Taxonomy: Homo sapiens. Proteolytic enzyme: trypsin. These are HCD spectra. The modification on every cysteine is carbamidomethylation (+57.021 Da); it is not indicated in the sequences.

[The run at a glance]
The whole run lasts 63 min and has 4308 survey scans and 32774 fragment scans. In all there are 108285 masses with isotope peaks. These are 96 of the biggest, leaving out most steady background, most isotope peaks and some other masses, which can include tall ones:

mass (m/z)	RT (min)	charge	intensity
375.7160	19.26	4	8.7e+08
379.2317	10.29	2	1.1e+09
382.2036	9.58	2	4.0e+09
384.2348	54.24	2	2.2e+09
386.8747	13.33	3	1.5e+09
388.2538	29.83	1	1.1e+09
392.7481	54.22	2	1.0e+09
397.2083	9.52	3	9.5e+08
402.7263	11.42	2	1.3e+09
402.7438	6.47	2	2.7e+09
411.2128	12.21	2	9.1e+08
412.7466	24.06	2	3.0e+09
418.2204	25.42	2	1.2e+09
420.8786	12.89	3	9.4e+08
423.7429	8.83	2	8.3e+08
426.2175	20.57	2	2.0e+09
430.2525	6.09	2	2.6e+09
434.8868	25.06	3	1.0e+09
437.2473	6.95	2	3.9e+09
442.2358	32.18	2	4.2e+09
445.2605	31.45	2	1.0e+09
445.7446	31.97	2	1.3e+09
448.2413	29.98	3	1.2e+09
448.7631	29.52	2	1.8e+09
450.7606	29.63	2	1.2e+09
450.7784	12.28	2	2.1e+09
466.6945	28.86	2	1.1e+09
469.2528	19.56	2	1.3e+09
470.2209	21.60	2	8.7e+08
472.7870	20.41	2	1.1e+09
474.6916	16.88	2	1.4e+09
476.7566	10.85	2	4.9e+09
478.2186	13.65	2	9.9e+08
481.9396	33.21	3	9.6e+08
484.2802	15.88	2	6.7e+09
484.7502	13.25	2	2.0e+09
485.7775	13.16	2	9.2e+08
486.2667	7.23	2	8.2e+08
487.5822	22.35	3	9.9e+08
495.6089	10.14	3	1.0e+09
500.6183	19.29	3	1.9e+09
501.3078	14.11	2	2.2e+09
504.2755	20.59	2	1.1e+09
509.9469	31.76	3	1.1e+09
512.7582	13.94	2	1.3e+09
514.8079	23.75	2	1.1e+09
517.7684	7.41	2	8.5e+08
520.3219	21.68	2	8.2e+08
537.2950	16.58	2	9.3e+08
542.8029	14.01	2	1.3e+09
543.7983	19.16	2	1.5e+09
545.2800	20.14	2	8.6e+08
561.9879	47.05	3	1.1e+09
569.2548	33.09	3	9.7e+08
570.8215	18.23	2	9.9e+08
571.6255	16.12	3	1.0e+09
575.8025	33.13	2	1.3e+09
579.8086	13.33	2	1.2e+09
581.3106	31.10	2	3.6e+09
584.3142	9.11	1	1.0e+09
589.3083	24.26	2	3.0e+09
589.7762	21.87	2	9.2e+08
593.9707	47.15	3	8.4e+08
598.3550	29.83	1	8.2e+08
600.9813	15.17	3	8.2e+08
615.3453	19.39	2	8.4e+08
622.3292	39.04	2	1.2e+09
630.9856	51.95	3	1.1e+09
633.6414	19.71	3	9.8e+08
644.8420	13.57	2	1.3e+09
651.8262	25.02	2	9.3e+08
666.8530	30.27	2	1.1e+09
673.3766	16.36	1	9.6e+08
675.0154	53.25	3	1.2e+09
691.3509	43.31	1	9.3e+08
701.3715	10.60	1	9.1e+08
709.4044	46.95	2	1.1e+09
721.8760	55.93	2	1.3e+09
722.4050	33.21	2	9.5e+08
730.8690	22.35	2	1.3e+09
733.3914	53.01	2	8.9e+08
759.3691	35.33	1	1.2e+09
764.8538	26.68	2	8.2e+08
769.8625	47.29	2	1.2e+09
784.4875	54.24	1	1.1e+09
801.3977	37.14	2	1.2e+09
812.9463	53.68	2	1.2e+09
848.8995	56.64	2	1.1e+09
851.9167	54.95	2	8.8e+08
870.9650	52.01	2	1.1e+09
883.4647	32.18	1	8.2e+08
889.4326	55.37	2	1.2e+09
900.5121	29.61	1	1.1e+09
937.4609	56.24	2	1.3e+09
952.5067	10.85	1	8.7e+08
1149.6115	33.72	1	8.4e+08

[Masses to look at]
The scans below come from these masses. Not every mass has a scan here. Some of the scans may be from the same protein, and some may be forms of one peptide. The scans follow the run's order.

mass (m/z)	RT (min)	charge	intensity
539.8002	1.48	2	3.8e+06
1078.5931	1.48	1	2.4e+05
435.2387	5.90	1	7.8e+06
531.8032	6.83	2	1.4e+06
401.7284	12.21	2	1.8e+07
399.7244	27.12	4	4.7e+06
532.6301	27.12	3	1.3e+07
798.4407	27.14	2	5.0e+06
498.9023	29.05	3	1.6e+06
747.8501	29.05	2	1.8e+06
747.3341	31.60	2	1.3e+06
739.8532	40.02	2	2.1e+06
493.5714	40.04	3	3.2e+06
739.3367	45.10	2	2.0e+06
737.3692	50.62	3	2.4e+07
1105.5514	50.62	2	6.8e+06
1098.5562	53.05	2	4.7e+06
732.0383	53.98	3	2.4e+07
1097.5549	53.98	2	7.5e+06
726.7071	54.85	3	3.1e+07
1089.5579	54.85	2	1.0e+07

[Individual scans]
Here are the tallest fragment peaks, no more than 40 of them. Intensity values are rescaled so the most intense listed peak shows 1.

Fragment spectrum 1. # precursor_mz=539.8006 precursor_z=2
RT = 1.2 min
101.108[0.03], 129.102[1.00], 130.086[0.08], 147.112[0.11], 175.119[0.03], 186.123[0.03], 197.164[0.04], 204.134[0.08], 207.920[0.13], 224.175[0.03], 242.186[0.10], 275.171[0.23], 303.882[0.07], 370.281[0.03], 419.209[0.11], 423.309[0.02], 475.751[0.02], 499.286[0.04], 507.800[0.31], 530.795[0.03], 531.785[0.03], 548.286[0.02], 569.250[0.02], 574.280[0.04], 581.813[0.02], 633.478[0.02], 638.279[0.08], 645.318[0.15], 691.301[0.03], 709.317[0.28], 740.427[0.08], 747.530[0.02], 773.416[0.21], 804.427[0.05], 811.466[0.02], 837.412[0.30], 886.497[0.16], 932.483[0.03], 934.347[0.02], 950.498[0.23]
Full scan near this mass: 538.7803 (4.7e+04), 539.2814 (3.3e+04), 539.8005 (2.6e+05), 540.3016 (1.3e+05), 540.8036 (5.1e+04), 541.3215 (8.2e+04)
Peptide: KLKATM(+15.99)DAGK
Certainty: 99%
Protein: Adenylate kinase 2, mitochondrial (AK2, P54819)
Explained peaks: 147.11 [y1] | 204.13 [y2] | 275.17 [y3] | 638.28 [y6] | 709.32 [y7] | 837.41 [y8] | 419.21 [y8++] | 950.50 [y9] | 475.75 [y9++] | 242.19 [b2] | 370.28 [b3] | 804.43 [b7] | 932.48 [b9] | 129.10 [y1-H2O] | 130.09 [y1-NH3] | 186.12 [y2-H2O] | 574.28 [y6-CH4SO] | 645.32 [y7-CH4SO] | 691.30 [y7-H2O] | 773.42 [y8-CH4SO] | 886.50 [y9-CH4SO] | 224.18 [b2-H2O] | 423.31 [b4-H2O] | 740.43 [b7-CH4SO] | 811.47 [b8-CH4SO] | 101.11 [a1] | 507.80 [prec-CH4SO++] | 530.80 [prec-H2O++]

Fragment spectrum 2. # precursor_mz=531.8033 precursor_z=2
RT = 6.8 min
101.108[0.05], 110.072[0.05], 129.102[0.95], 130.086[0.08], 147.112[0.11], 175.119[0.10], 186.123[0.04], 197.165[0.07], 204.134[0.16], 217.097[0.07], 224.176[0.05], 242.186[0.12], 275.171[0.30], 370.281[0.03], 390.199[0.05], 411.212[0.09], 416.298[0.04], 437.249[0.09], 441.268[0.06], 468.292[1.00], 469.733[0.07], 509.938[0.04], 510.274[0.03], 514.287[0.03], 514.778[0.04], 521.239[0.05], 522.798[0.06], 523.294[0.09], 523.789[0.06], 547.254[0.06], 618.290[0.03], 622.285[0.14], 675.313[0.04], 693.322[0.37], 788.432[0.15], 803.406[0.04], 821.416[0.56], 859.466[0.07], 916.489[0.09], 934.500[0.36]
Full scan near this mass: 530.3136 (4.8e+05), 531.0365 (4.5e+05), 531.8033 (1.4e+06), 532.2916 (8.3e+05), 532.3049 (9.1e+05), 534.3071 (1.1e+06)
Against scan 1, the neutral mass is about 15.99 Da lighter. Recurring here: scan 1's b2, b3, y1, y2 and y3. Shifted by that mass: that scan's b7 to 788.43, b9 to 916.49, y6 to 622.29, y7 to 693.32, y8 to 821.42.
Peptide: KLKATMDAGK
Certainty: 99%
Protein: Adenylate kinase 2, mitochondrial (AK2, P54819)
Explained peaks: 147.11 [y1] | 204.13 [y2] | 275.17 [y3] | 390.20 [y4] | 521.24 [y5] | 622.29 [y6] | 693.32 [y7] | 821.42 [y8] | 411.21 [y8++] | 934.50 [y9] | 242.19 [b2] | 370.28 [b3] | 788.43 [b7] | 859.47 [b8] | 916.49 [b9] | 129.10 [y1-H2O] | 130.09 [y1-NH3] | 186.12 [y2-H2O] | 675.31 [y7-H2O] | 803.41 [y8-H2O] | 224.18 [b2-H2O] | 101.11 [a1] | 522.80 [prec-H2O++] | 523.29 [prec-NH3++]

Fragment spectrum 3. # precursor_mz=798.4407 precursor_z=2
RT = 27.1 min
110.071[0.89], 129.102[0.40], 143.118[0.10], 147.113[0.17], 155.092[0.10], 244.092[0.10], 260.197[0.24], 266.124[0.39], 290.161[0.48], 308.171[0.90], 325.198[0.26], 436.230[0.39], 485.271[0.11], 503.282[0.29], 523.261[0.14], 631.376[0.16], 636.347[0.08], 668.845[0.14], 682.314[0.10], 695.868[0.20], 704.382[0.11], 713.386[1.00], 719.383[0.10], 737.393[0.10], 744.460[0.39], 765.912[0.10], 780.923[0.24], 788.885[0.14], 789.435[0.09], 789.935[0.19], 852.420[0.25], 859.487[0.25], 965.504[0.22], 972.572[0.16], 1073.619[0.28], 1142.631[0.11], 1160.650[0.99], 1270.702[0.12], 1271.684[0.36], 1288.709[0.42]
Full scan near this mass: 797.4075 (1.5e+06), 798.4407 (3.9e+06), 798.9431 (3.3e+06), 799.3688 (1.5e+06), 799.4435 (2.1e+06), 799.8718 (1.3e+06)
Peptide: GIHQSTIDLKNELK
Certainty: 99%
Protein: E3 ubiquitin/ISG15 ligase TRIM25 (TRIM25, Q14258)
Explained peaks: 147.11 [y1] | 260.20 [y2] | 503.28 [y4] | 631.38 [y5] | 744.46 [y6] | 859.49 [y7] | 972.57 [y8] | 1073.62 [y9] | 1160.65 [y10] | 1288.71 [y11] | 713.39 [y12++] | 308.17 [b3] | 436.23 [b4] | 523.26 [b5] | 737.39 [b7] | 852.42 [b8] | 965.50 [b9] | 668.85 [b12++] | 129.10 [y1-H2O] | 485.27 [y4-H2O] | 1142.63 [y10-H2O] | 1270.70 [y11-H2O] | 1271.68 [y11-NH3] | 636.35 [y11-NH3++] | 704.38 [y12-H2O++] | 290.16 [b3-H2O] | 719.38 [b7-H2O] | 143.12 [a2] | 789.44 [prec-H2O++] | 789.94 [prec-NH3++] | 244.09 [int(NE)] | 266.12 [int(HQ)] | 110.07 [immonium H]

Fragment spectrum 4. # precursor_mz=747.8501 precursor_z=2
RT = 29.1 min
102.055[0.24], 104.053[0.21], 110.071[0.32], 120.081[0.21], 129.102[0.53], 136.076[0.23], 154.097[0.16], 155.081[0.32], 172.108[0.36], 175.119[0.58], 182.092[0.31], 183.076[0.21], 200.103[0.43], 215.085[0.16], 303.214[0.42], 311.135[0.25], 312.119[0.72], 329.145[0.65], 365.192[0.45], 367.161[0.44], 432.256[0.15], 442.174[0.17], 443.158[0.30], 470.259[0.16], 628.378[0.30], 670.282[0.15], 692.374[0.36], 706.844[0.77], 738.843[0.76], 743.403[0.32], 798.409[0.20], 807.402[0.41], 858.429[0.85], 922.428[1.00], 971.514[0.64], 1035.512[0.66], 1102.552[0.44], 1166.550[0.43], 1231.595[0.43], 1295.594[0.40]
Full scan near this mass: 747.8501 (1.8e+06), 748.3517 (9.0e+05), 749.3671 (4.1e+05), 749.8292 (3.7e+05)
Peptide: QAEMLDDLM(+15.99)EKR
Certainty: 99%
Protein: Adenylate kinase 2, mitochondrial (AK2, P54819)
Explained peaks: 175.12 [y1] | 303.21 [y2] | 432.26 [y3] | 692.37 [y5] | 807.40 [y6] | 922.43 [y7] | 1035.51 [y8] | 1166.55 [y9] | 1295.59 [y10] | 200.10 [b2] | 329.15 [b3] | 628.38 [y5-CH4SO] | 743.40 [y6-CH4SO] | 858.43 [y7-CH4SO] | 971.51 [y8-CH4SO] | 1102.55 [y9-CH4SO] | 1231.60 [y10-CH4SO] | 182.09 [b2-H2O] | 183.08 [b2-NH3] | 311.14 [b3-H2O] | 312.12 [b3-NH3] | 442.17 [b4-H2O] | 443.16 [b4-NH3] | 670.28 [b6-H2O] | 172.11 [a2] | 738.84 [prec-H2O++] | 102.06 [immonium E] | 104.05 [immonium M]

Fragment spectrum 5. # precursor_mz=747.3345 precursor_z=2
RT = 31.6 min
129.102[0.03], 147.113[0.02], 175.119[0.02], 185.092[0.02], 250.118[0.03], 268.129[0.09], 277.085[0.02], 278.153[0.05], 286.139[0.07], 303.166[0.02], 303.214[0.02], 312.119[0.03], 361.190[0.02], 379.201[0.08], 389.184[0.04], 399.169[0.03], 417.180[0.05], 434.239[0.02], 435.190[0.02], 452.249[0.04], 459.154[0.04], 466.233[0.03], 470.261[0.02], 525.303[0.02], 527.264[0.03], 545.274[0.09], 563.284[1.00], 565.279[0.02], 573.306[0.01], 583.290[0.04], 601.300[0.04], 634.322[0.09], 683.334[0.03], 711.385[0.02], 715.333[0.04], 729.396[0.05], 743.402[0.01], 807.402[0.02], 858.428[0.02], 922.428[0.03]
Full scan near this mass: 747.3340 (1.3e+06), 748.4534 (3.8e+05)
Against scan 4, this peptide measures about 1.03 Da lighter. Shared peaks include that scan's y1, y2, y6 and y7.
Peptide: (-17.03)-QAEM(+15.99)LDDLM(+15.99)EKR
Certainty: 90%
Protein: Adenylate kinase 2, mitochondrial (AK2, P54819)
Explained peaks: 175.12 [y1] | 303.21 [y2] | 807.40 [y6] | 922.43 [y7] | 312.12 [b3] | 459.15 [b4] | 743.40 [y6-CH4SO] | 858.43 [y7-CH4SO] | 715.33 [prec-CH4SO++]

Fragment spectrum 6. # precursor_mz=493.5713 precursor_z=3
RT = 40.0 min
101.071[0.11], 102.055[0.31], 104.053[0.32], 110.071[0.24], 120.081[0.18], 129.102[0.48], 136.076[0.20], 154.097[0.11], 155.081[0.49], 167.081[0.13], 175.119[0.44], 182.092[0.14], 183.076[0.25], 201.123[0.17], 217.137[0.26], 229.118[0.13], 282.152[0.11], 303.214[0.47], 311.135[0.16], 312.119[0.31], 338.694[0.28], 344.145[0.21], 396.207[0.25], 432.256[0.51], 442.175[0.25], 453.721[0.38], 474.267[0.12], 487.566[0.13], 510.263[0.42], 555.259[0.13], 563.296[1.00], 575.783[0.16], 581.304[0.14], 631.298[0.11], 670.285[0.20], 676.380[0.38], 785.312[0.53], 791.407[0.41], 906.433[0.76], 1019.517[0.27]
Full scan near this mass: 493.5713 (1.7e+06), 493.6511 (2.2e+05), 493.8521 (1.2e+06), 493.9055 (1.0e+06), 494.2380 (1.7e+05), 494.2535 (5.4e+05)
Compared with scan 4, this peptide measures about 15.99 Da lighter. The peaks in common include that scan's y1, y2 and y3. Shifted by that mass: scan 4's y5 to 676.38, y6 to 791.41, y7 to 906.43, y8 to 1019.52.
Peptide: QAEMLDDLMEKR
Certainty: 99%
Protein: Adenylate kinase 2, mitochondrial (AK2, P54819)
Explained peaks: 175.12 [y1] | 303.21 [y2] | 432.26 [y3] | 563.30 [y4] | 282.15 [y4++] | 676.38 [y5] | 338.69 [y5++] | 791.41 [y6] | 396.21 [y6++] | 906.43 [y7] | 453.72 [y7++] | 1019.52 [y8] | 510.26 [y8++] | 575.78 [y9++] | 631.30 [y10-H2O++] | 182.09 [b2-H2O] | 183.08 [b2-NH3] | 311.14 [b3-H2O] | 312.12 [b3-NH3] | 442.18 [b4-H2O] | 555.26 [b5-H2O] | 670.29 [b6-H2O] | 785.31 [b7-H2O] | 101.07 [a1] | 487.57 [prec-H2O+++] | 201.12 [int(LD-CO)] | 229.12 [int(LD)] | 344.15 [int(LDD)] | 102.06 [immonium E] | 104.05 [immonium M]

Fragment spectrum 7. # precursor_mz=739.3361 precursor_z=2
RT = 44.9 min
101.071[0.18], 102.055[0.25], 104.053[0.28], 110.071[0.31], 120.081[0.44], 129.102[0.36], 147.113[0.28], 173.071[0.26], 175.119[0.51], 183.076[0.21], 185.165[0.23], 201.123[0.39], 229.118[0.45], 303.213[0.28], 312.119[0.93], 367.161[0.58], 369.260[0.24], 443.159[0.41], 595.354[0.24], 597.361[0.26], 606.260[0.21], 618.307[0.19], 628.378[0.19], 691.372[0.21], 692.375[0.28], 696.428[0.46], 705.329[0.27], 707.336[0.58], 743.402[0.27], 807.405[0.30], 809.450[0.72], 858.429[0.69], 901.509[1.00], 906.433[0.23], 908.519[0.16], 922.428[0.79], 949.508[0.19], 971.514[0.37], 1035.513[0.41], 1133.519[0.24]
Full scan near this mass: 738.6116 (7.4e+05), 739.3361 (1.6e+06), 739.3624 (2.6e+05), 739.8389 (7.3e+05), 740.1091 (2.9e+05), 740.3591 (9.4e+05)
Against scan 5, the neutral mass is about 16.00 Da lighter. Shared peaks include that scan's b3, y1, y2, y6 and y7. Shifted by that mass: scan 5's b4 to 443.16.
Peptide: (-17.03)-QAEMLDDLM(+15.99)EKR
Certainty: 99%
Protein: Adenylate kinase 2, mitochondrial (AK2, P54819)
Explained peaks: 175.12 [y1] | 303.21 [y2] | 692.38 [y5] | 807.41 [y6] | 922.43 [y7] | 1035.51 [y8] | 183.08 [b2] | 312.12 [b3] | 443.16 [b4] | 628.38 [y5-CH4SO] | 743.40 [y6-CH4SO] | 858.43 [y7-CH4SO] | 971.51 [y8-CH4SO] | 707.34 [prec-CH4SO++] | 101.07 [immonium Q] | 102.06 [immonium E] | 104.05 [immonium M]

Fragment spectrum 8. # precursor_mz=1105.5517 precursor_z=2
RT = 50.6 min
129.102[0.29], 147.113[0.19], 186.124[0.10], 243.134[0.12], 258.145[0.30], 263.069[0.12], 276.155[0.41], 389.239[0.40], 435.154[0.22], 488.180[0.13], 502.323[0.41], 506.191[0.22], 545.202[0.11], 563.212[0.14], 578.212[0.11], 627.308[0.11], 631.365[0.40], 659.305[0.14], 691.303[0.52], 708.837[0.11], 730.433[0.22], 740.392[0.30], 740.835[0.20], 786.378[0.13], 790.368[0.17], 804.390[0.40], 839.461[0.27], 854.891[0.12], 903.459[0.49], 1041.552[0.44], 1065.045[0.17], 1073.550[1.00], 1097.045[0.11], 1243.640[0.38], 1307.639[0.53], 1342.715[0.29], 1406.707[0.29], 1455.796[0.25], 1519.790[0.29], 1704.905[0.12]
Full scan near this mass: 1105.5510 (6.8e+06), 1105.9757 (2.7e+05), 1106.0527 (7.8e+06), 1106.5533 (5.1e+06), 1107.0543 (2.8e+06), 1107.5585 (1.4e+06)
Peptide: ATM(+15.99)DAGKLVSDEM(+15.99)VVELIEK
Certainty: 99%
Protein: Adenylate kinase 2, mitochondrial (AK2, P54819)
Explained peaks: 147.11 [y1] | 276.16 [y2] | 389.24 [y3] | 502.32 [y4] | 631.37 [y5] | 730.43 [y6] | 1307.64 [y11] | 1406.71 [y12] | 1519.79 [y13] | 1704.91 [y15] | 435.15 [b4] | 506.19 [b5] | 563.21 [b6] | 691.30 [b7] | 804.39 [b8] | 903.46 [b9] | 740.84 [b14++] | 790.37 [b15++] | 854.89 [b16++] | 129.10 [y1-H2O] | 258.15 [y2-H2O] | 1243.64 [y11-CH4SO] | 1342.72 [y12-CH4SO] | 1455.80 [y13-CH4SO] | 488.18 [b5-H2O] | 545.20 [b6-H2O] | 627.31 [b7-CH4SO] | 740.39 [b8-CH4SO] | 786.38 [b8-H2O] | 839.46 [b9-CH4SO] | 1073.55 [prec-CH4SO++] | 1097.05 [prec-NH3++] | 186.12 [int(GK)] | 243.13 [int(EL)] | 263.07 [int(M(+15.99)D)]

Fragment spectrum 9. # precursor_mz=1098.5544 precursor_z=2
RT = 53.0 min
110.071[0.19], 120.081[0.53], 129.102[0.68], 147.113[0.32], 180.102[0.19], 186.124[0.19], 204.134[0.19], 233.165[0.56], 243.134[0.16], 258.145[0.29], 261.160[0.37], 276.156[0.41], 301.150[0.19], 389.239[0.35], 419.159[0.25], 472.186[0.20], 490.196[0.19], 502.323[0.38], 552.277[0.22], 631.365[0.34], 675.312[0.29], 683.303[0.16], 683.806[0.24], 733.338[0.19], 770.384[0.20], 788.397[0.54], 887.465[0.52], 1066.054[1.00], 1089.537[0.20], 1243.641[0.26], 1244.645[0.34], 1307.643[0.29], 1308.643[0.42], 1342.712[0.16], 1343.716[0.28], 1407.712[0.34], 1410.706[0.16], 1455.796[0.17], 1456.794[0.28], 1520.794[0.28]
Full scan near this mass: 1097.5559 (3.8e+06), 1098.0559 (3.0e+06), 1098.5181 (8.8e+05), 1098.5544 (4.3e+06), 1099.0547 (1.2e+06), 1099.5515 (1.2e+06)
Peptide: ATMDAGKLVSDEM(+15.99)VVELIEK with an M+2 precursor
Certainty: 99%
Protein: Adenylate kinase 2, mitochondrial (AK2, P54819)
Explained peaks: 147.11 [y1] | 276.16 [y2] | 389.24 [y3] | 502.32 [y4] | 631.37 [y5] | 1307.64 [y11] | 419.16 [b4] | 490.20 [b5] | 675.31 [b7] | 788.40 [b8] | 887.47 [b9] | 683.30 [b13++] | 129.10 [y1-H2O] | 258.15 [y2-H2O] | 1243.64 [y11-CH4SO] | 1342.71 [y12-CH4SO] | 1455.80 [y13-CH4SO] | 472.19 [b5-H2O] | 770.38 [b8-H2O] | 683.81 [b13++ isotope] | 1244.65 [y11-CH4SO isotope] | 1308.64 [y11 isotope] | 1343.72 [y12-CH4SO isotope] | 1456.79 [y13-CH4SO isotope]

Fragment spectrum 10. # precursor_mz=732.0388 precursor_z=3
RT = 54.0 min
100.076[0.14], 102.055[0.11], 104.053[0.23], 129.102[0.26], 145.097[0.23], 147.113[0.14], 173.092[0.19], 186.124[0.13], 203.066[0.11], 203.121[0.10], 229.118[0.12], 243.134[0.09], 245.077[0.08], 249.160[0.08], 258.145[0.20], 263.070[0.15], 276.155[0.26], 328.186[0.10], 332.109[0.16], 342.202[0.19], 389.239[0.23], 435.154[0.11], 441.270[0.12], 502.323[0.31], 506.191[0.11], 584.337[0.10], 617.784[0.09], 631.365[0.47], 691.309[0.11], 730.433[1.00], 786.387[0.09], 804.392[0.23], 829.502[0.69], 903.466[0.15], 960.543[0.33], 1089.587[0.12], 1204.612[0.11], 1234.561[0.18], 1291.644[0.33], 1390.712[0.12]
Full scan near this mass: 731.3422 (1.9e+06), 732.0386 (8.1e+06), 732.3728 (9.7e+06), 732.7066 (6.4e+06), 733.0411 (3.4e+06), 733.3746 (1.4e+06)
Relative to scan 8, this peptide measures about 15.99 Da lighter. Recurring here: scan 8's b8, b9, y1, y2, y3, y4, y5 and y6. Moved by the same mass: scan 8's y11 to 1291.64, y12 to 1390.71.
Peptide: ATM(+15.99)DAGKLVSDEMVVELIEK
Certainty: 99%
Protein: Adenylate kinase 2, mitochondrial (AK2, P54819)
Explained peaks: 147.11 [y1] | 276.16 [y2] | 389.24 [y3] | 502.32 [y4] | 631.37 [y5] | 730.43 [y6] | 829.50 [y7] | 960.54 [y8] | 1089.59 [y9] | 1204.61 [y10] | 1291.64 [y11] | 1390.71 [y12] | 173.09 [b2] | 435.15 [b4] | 506.19 [b5] | 691.31 [b7] | 804.39 [b8] | 903.47 [b9] | 1234.56 [b12] | 617.78 [b12++] | 129.10 [y1-H2O] | 258.15 [y2-H2O] | 786.39 [b8-H2O] | 145.10 [a2] | 186.12 [int(GK)] | 203.07 [int(SD)] | 229.12 [int(VE)] | 243.13 [int(EL)] | 245.08 [int(DE)] | 263.07 [int(M(+15.99)D)] | 328.19 [int(VVE)] | 332.11 [int(SDE)] | 342.20 [int(VEL)] | 441.27 [int(VVEL)] | 102.06 [immonium E] | 104.05 [immonium M]

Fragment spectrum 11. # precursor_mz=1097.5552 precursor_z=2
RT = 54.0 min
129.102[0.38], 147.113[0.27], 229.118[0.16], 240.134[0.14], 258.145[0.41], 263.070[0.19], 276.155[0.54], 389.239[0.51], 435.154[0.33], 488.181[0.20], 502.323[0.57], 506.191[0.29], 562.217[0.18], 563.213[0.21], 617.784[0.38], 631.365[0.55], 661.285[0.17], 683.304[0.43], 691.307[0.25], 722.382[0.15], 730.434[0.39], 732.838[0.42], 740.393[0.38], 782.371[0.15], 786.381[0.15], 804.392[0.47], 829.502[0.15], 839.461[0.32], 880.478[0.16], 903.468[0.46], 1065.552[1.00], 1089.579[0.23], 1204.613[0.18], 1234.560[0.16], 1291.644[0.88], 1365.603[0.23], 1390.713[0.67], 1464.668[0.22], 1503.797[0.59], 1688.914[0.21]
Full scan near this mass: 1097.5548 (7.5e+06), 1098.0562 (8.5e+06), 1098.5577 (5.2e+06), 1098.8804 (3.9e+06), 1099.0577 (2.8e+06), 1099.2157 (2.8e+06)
The same neutral mass as scan 10, at another charge and at about the same time. Shared peaks include that scan's y4, y5, y6, y7, y9, y10, y11 and y12.
Peptide: ATM(+15.99)DAGKLVSDEMVVELIEK
Certainty: 99%
Protein: Adenylate kinase 2, mitochondrial (AK2, P54819)
Explained peaks: 147.11 [y1] | 276.16 [y2] | 389.24 [y3] | 502.32 [y4] | 631.37 [y5] | 730.43 [y6] | 829.50 [y7] | 1089.58 [y9] | 1204.61 [y10] | 1291.64 [y11] | 1390.71 [y12] | 1503.80 [y13] | 1688.91 [y15] | 880.48 [y16++] | 435.15 [b4] | 506.19 [b5] | 563.21 [b6] | 691.31 [b7] | 804.39 [b8] | 903.47 [b9] | 1234.56 [b12] | 617.78 [b12++] | 1365.60 [b13] | 683.30 [b13++] | 1464.67 [b14] | 732.84 [b14++] | 782.37 [b15++] | 129.10 [y1-H2O] | 258.15 [y2-H2O] | 488.18 [b5-H2O] | 740.39 [b8-CH4SO] | 786.38 [b8-H2O] | 839.46 [b9-CH4SO] | 1065.55 [prec-CH4SO++] | 229.12 [int(VE)] | 263.07 [int(M(+15.99)D)]

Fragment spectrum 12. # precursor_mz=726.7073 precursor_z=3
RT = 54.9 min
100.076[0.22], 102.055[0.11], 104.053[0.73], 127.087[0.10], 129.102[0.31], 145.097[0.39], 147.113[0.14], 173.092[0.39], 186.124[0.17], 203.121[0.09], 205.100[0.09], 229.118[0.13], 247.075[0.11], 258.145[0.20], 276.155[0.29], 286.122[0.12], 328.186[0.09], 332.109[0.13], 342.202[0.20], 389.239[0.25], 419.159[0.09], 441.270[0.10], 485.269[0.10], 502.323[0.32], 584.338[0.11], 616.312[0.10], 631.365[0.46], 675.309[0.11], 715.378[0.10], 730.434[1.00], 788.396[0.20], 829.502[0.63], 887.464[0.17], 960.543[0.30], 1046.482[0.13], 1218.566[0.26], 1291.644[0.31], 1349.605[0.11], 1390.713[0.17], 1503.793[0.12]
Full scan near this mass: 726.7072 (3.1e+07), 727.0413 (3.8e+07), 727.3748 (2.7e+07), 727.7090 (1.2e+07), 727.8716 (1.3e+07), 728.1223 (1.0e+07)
Relative to scan 10, this peptide measures about 15.99 Da lighter. Shared peaks include scan 10's y3, y4, y5, y6, y7, y8, y11 and y12. Moved by the same mass: that scan's b4 to 419.16, b7 to 675.31, b8 to 788.40, b9 to 887.46, b12 to 1218.57.
Peptide: ATMDAGKLVSDEMVVELIEK
Certainty: 99%
Protein: Adenylate kinase 2, mitochondrial (AK2, P54819)
Explained peaks: 147.11 [y1] | 276.16 [y2] | 389.24 [y3] | 502.32 [y4] | 631.37 [y5] | 730.43 [y6] | 829.50 [y7] | 960.54 [y8] | 1291.64 [y11] | 1390.71 [y12] | 1503.79 [y13] | 173.09 [b2] | 419.16 [b4] | 675.31 [b7] | 788.40 [b8] | 887.46 [b9] | 1218.57 [b12] | 1349.61 [b13] | 129.10 [y1-H2O] | 258.15 [y2-H2O] | 286.12 [b3-H2O] | 145.10 [a2] | 186.12 [int(GK)] | 229.12 [int(VE)] | 247.08 [int(MD)] | 328.19 [int(VVE)] | 332.11 [int(SDE)] | 342.20 [int(VEL)] | 441.27 [int(VVEL)] | 102.06 [immonium E] | 104.05 [immonium M]

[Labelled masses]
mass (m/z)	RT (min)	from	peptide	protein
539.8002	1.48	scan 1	KLKATM(+15.99)DAGK	AK2
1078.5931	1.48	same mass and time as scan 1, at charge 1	KLKATM(+15.99)DAGK	AK2
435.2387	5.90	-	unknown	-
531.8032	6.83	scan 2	KLKATMDAGK	AK2
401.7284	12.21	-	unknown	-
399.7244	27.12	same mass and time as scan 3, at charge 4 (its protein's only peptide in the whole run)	GIHQSTIDLKNELK	TRIM25 (rests on one peptide)
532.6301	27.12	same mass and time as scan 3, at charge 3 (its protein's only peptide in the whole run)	GIHQSTIDLKNELK	TRIM25 (rests on one peptide)
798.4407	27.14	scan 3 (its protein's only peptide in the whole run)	GIHQSTIDLKNELK	TRIM25 (rests on one peptide)
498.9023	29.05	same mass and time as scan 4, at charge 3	QAEMLDDLM(+15.99)EKR	AK2
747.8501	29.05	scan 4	QAEMLDDLM(+15.99)EKR	AK2
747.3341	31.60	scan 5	(-17.03)-QAEM(+15.99)LDDLM(+15.99)EKR	AK2
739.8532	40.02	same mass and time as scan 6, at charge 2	QAEMLDDLMEKR	AK2
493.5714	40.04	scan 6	QAEMLDDLMEKR	AK2
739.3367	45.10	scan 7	(-17.03)-QAEMLDDLM(+15.99)EKR	AK2
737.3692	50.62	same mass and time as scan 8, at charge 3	ATM(+15.99)DAGKLVSDEM(+15.99)VVELIEK	AK2
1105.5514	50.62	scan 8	ATM(+15.99)DAGKLVSDEM(+15.99)VVELIEK	AK2
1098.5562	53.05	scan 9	ATMDAGKLVSDEM(+15.99)VVELIEK with an M+2 precursor	AK2
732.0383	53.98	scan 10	ATM(+15.99)DAGKLVSDEMVVELIEK	AK2
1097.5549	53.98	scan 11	ATM(+15.99)DAGKLVSDEMVVELIEK	AK2
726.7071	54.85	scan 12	ATMDAGKLVSDEMVVELIEK	AK2
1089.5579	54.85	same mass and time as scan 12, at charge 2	ATMDAGKLVSDEMVVELIEK	AK2

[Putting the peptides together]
- Scans 1, 2, 4, 5, 6, 7, 8, 9, 10, 11 and 12: 3 peptides of Adenylate kinase 2, mitochondrial (AK2, P54819). These scans cover residues 63-85 and 107-118 of its 239 residues.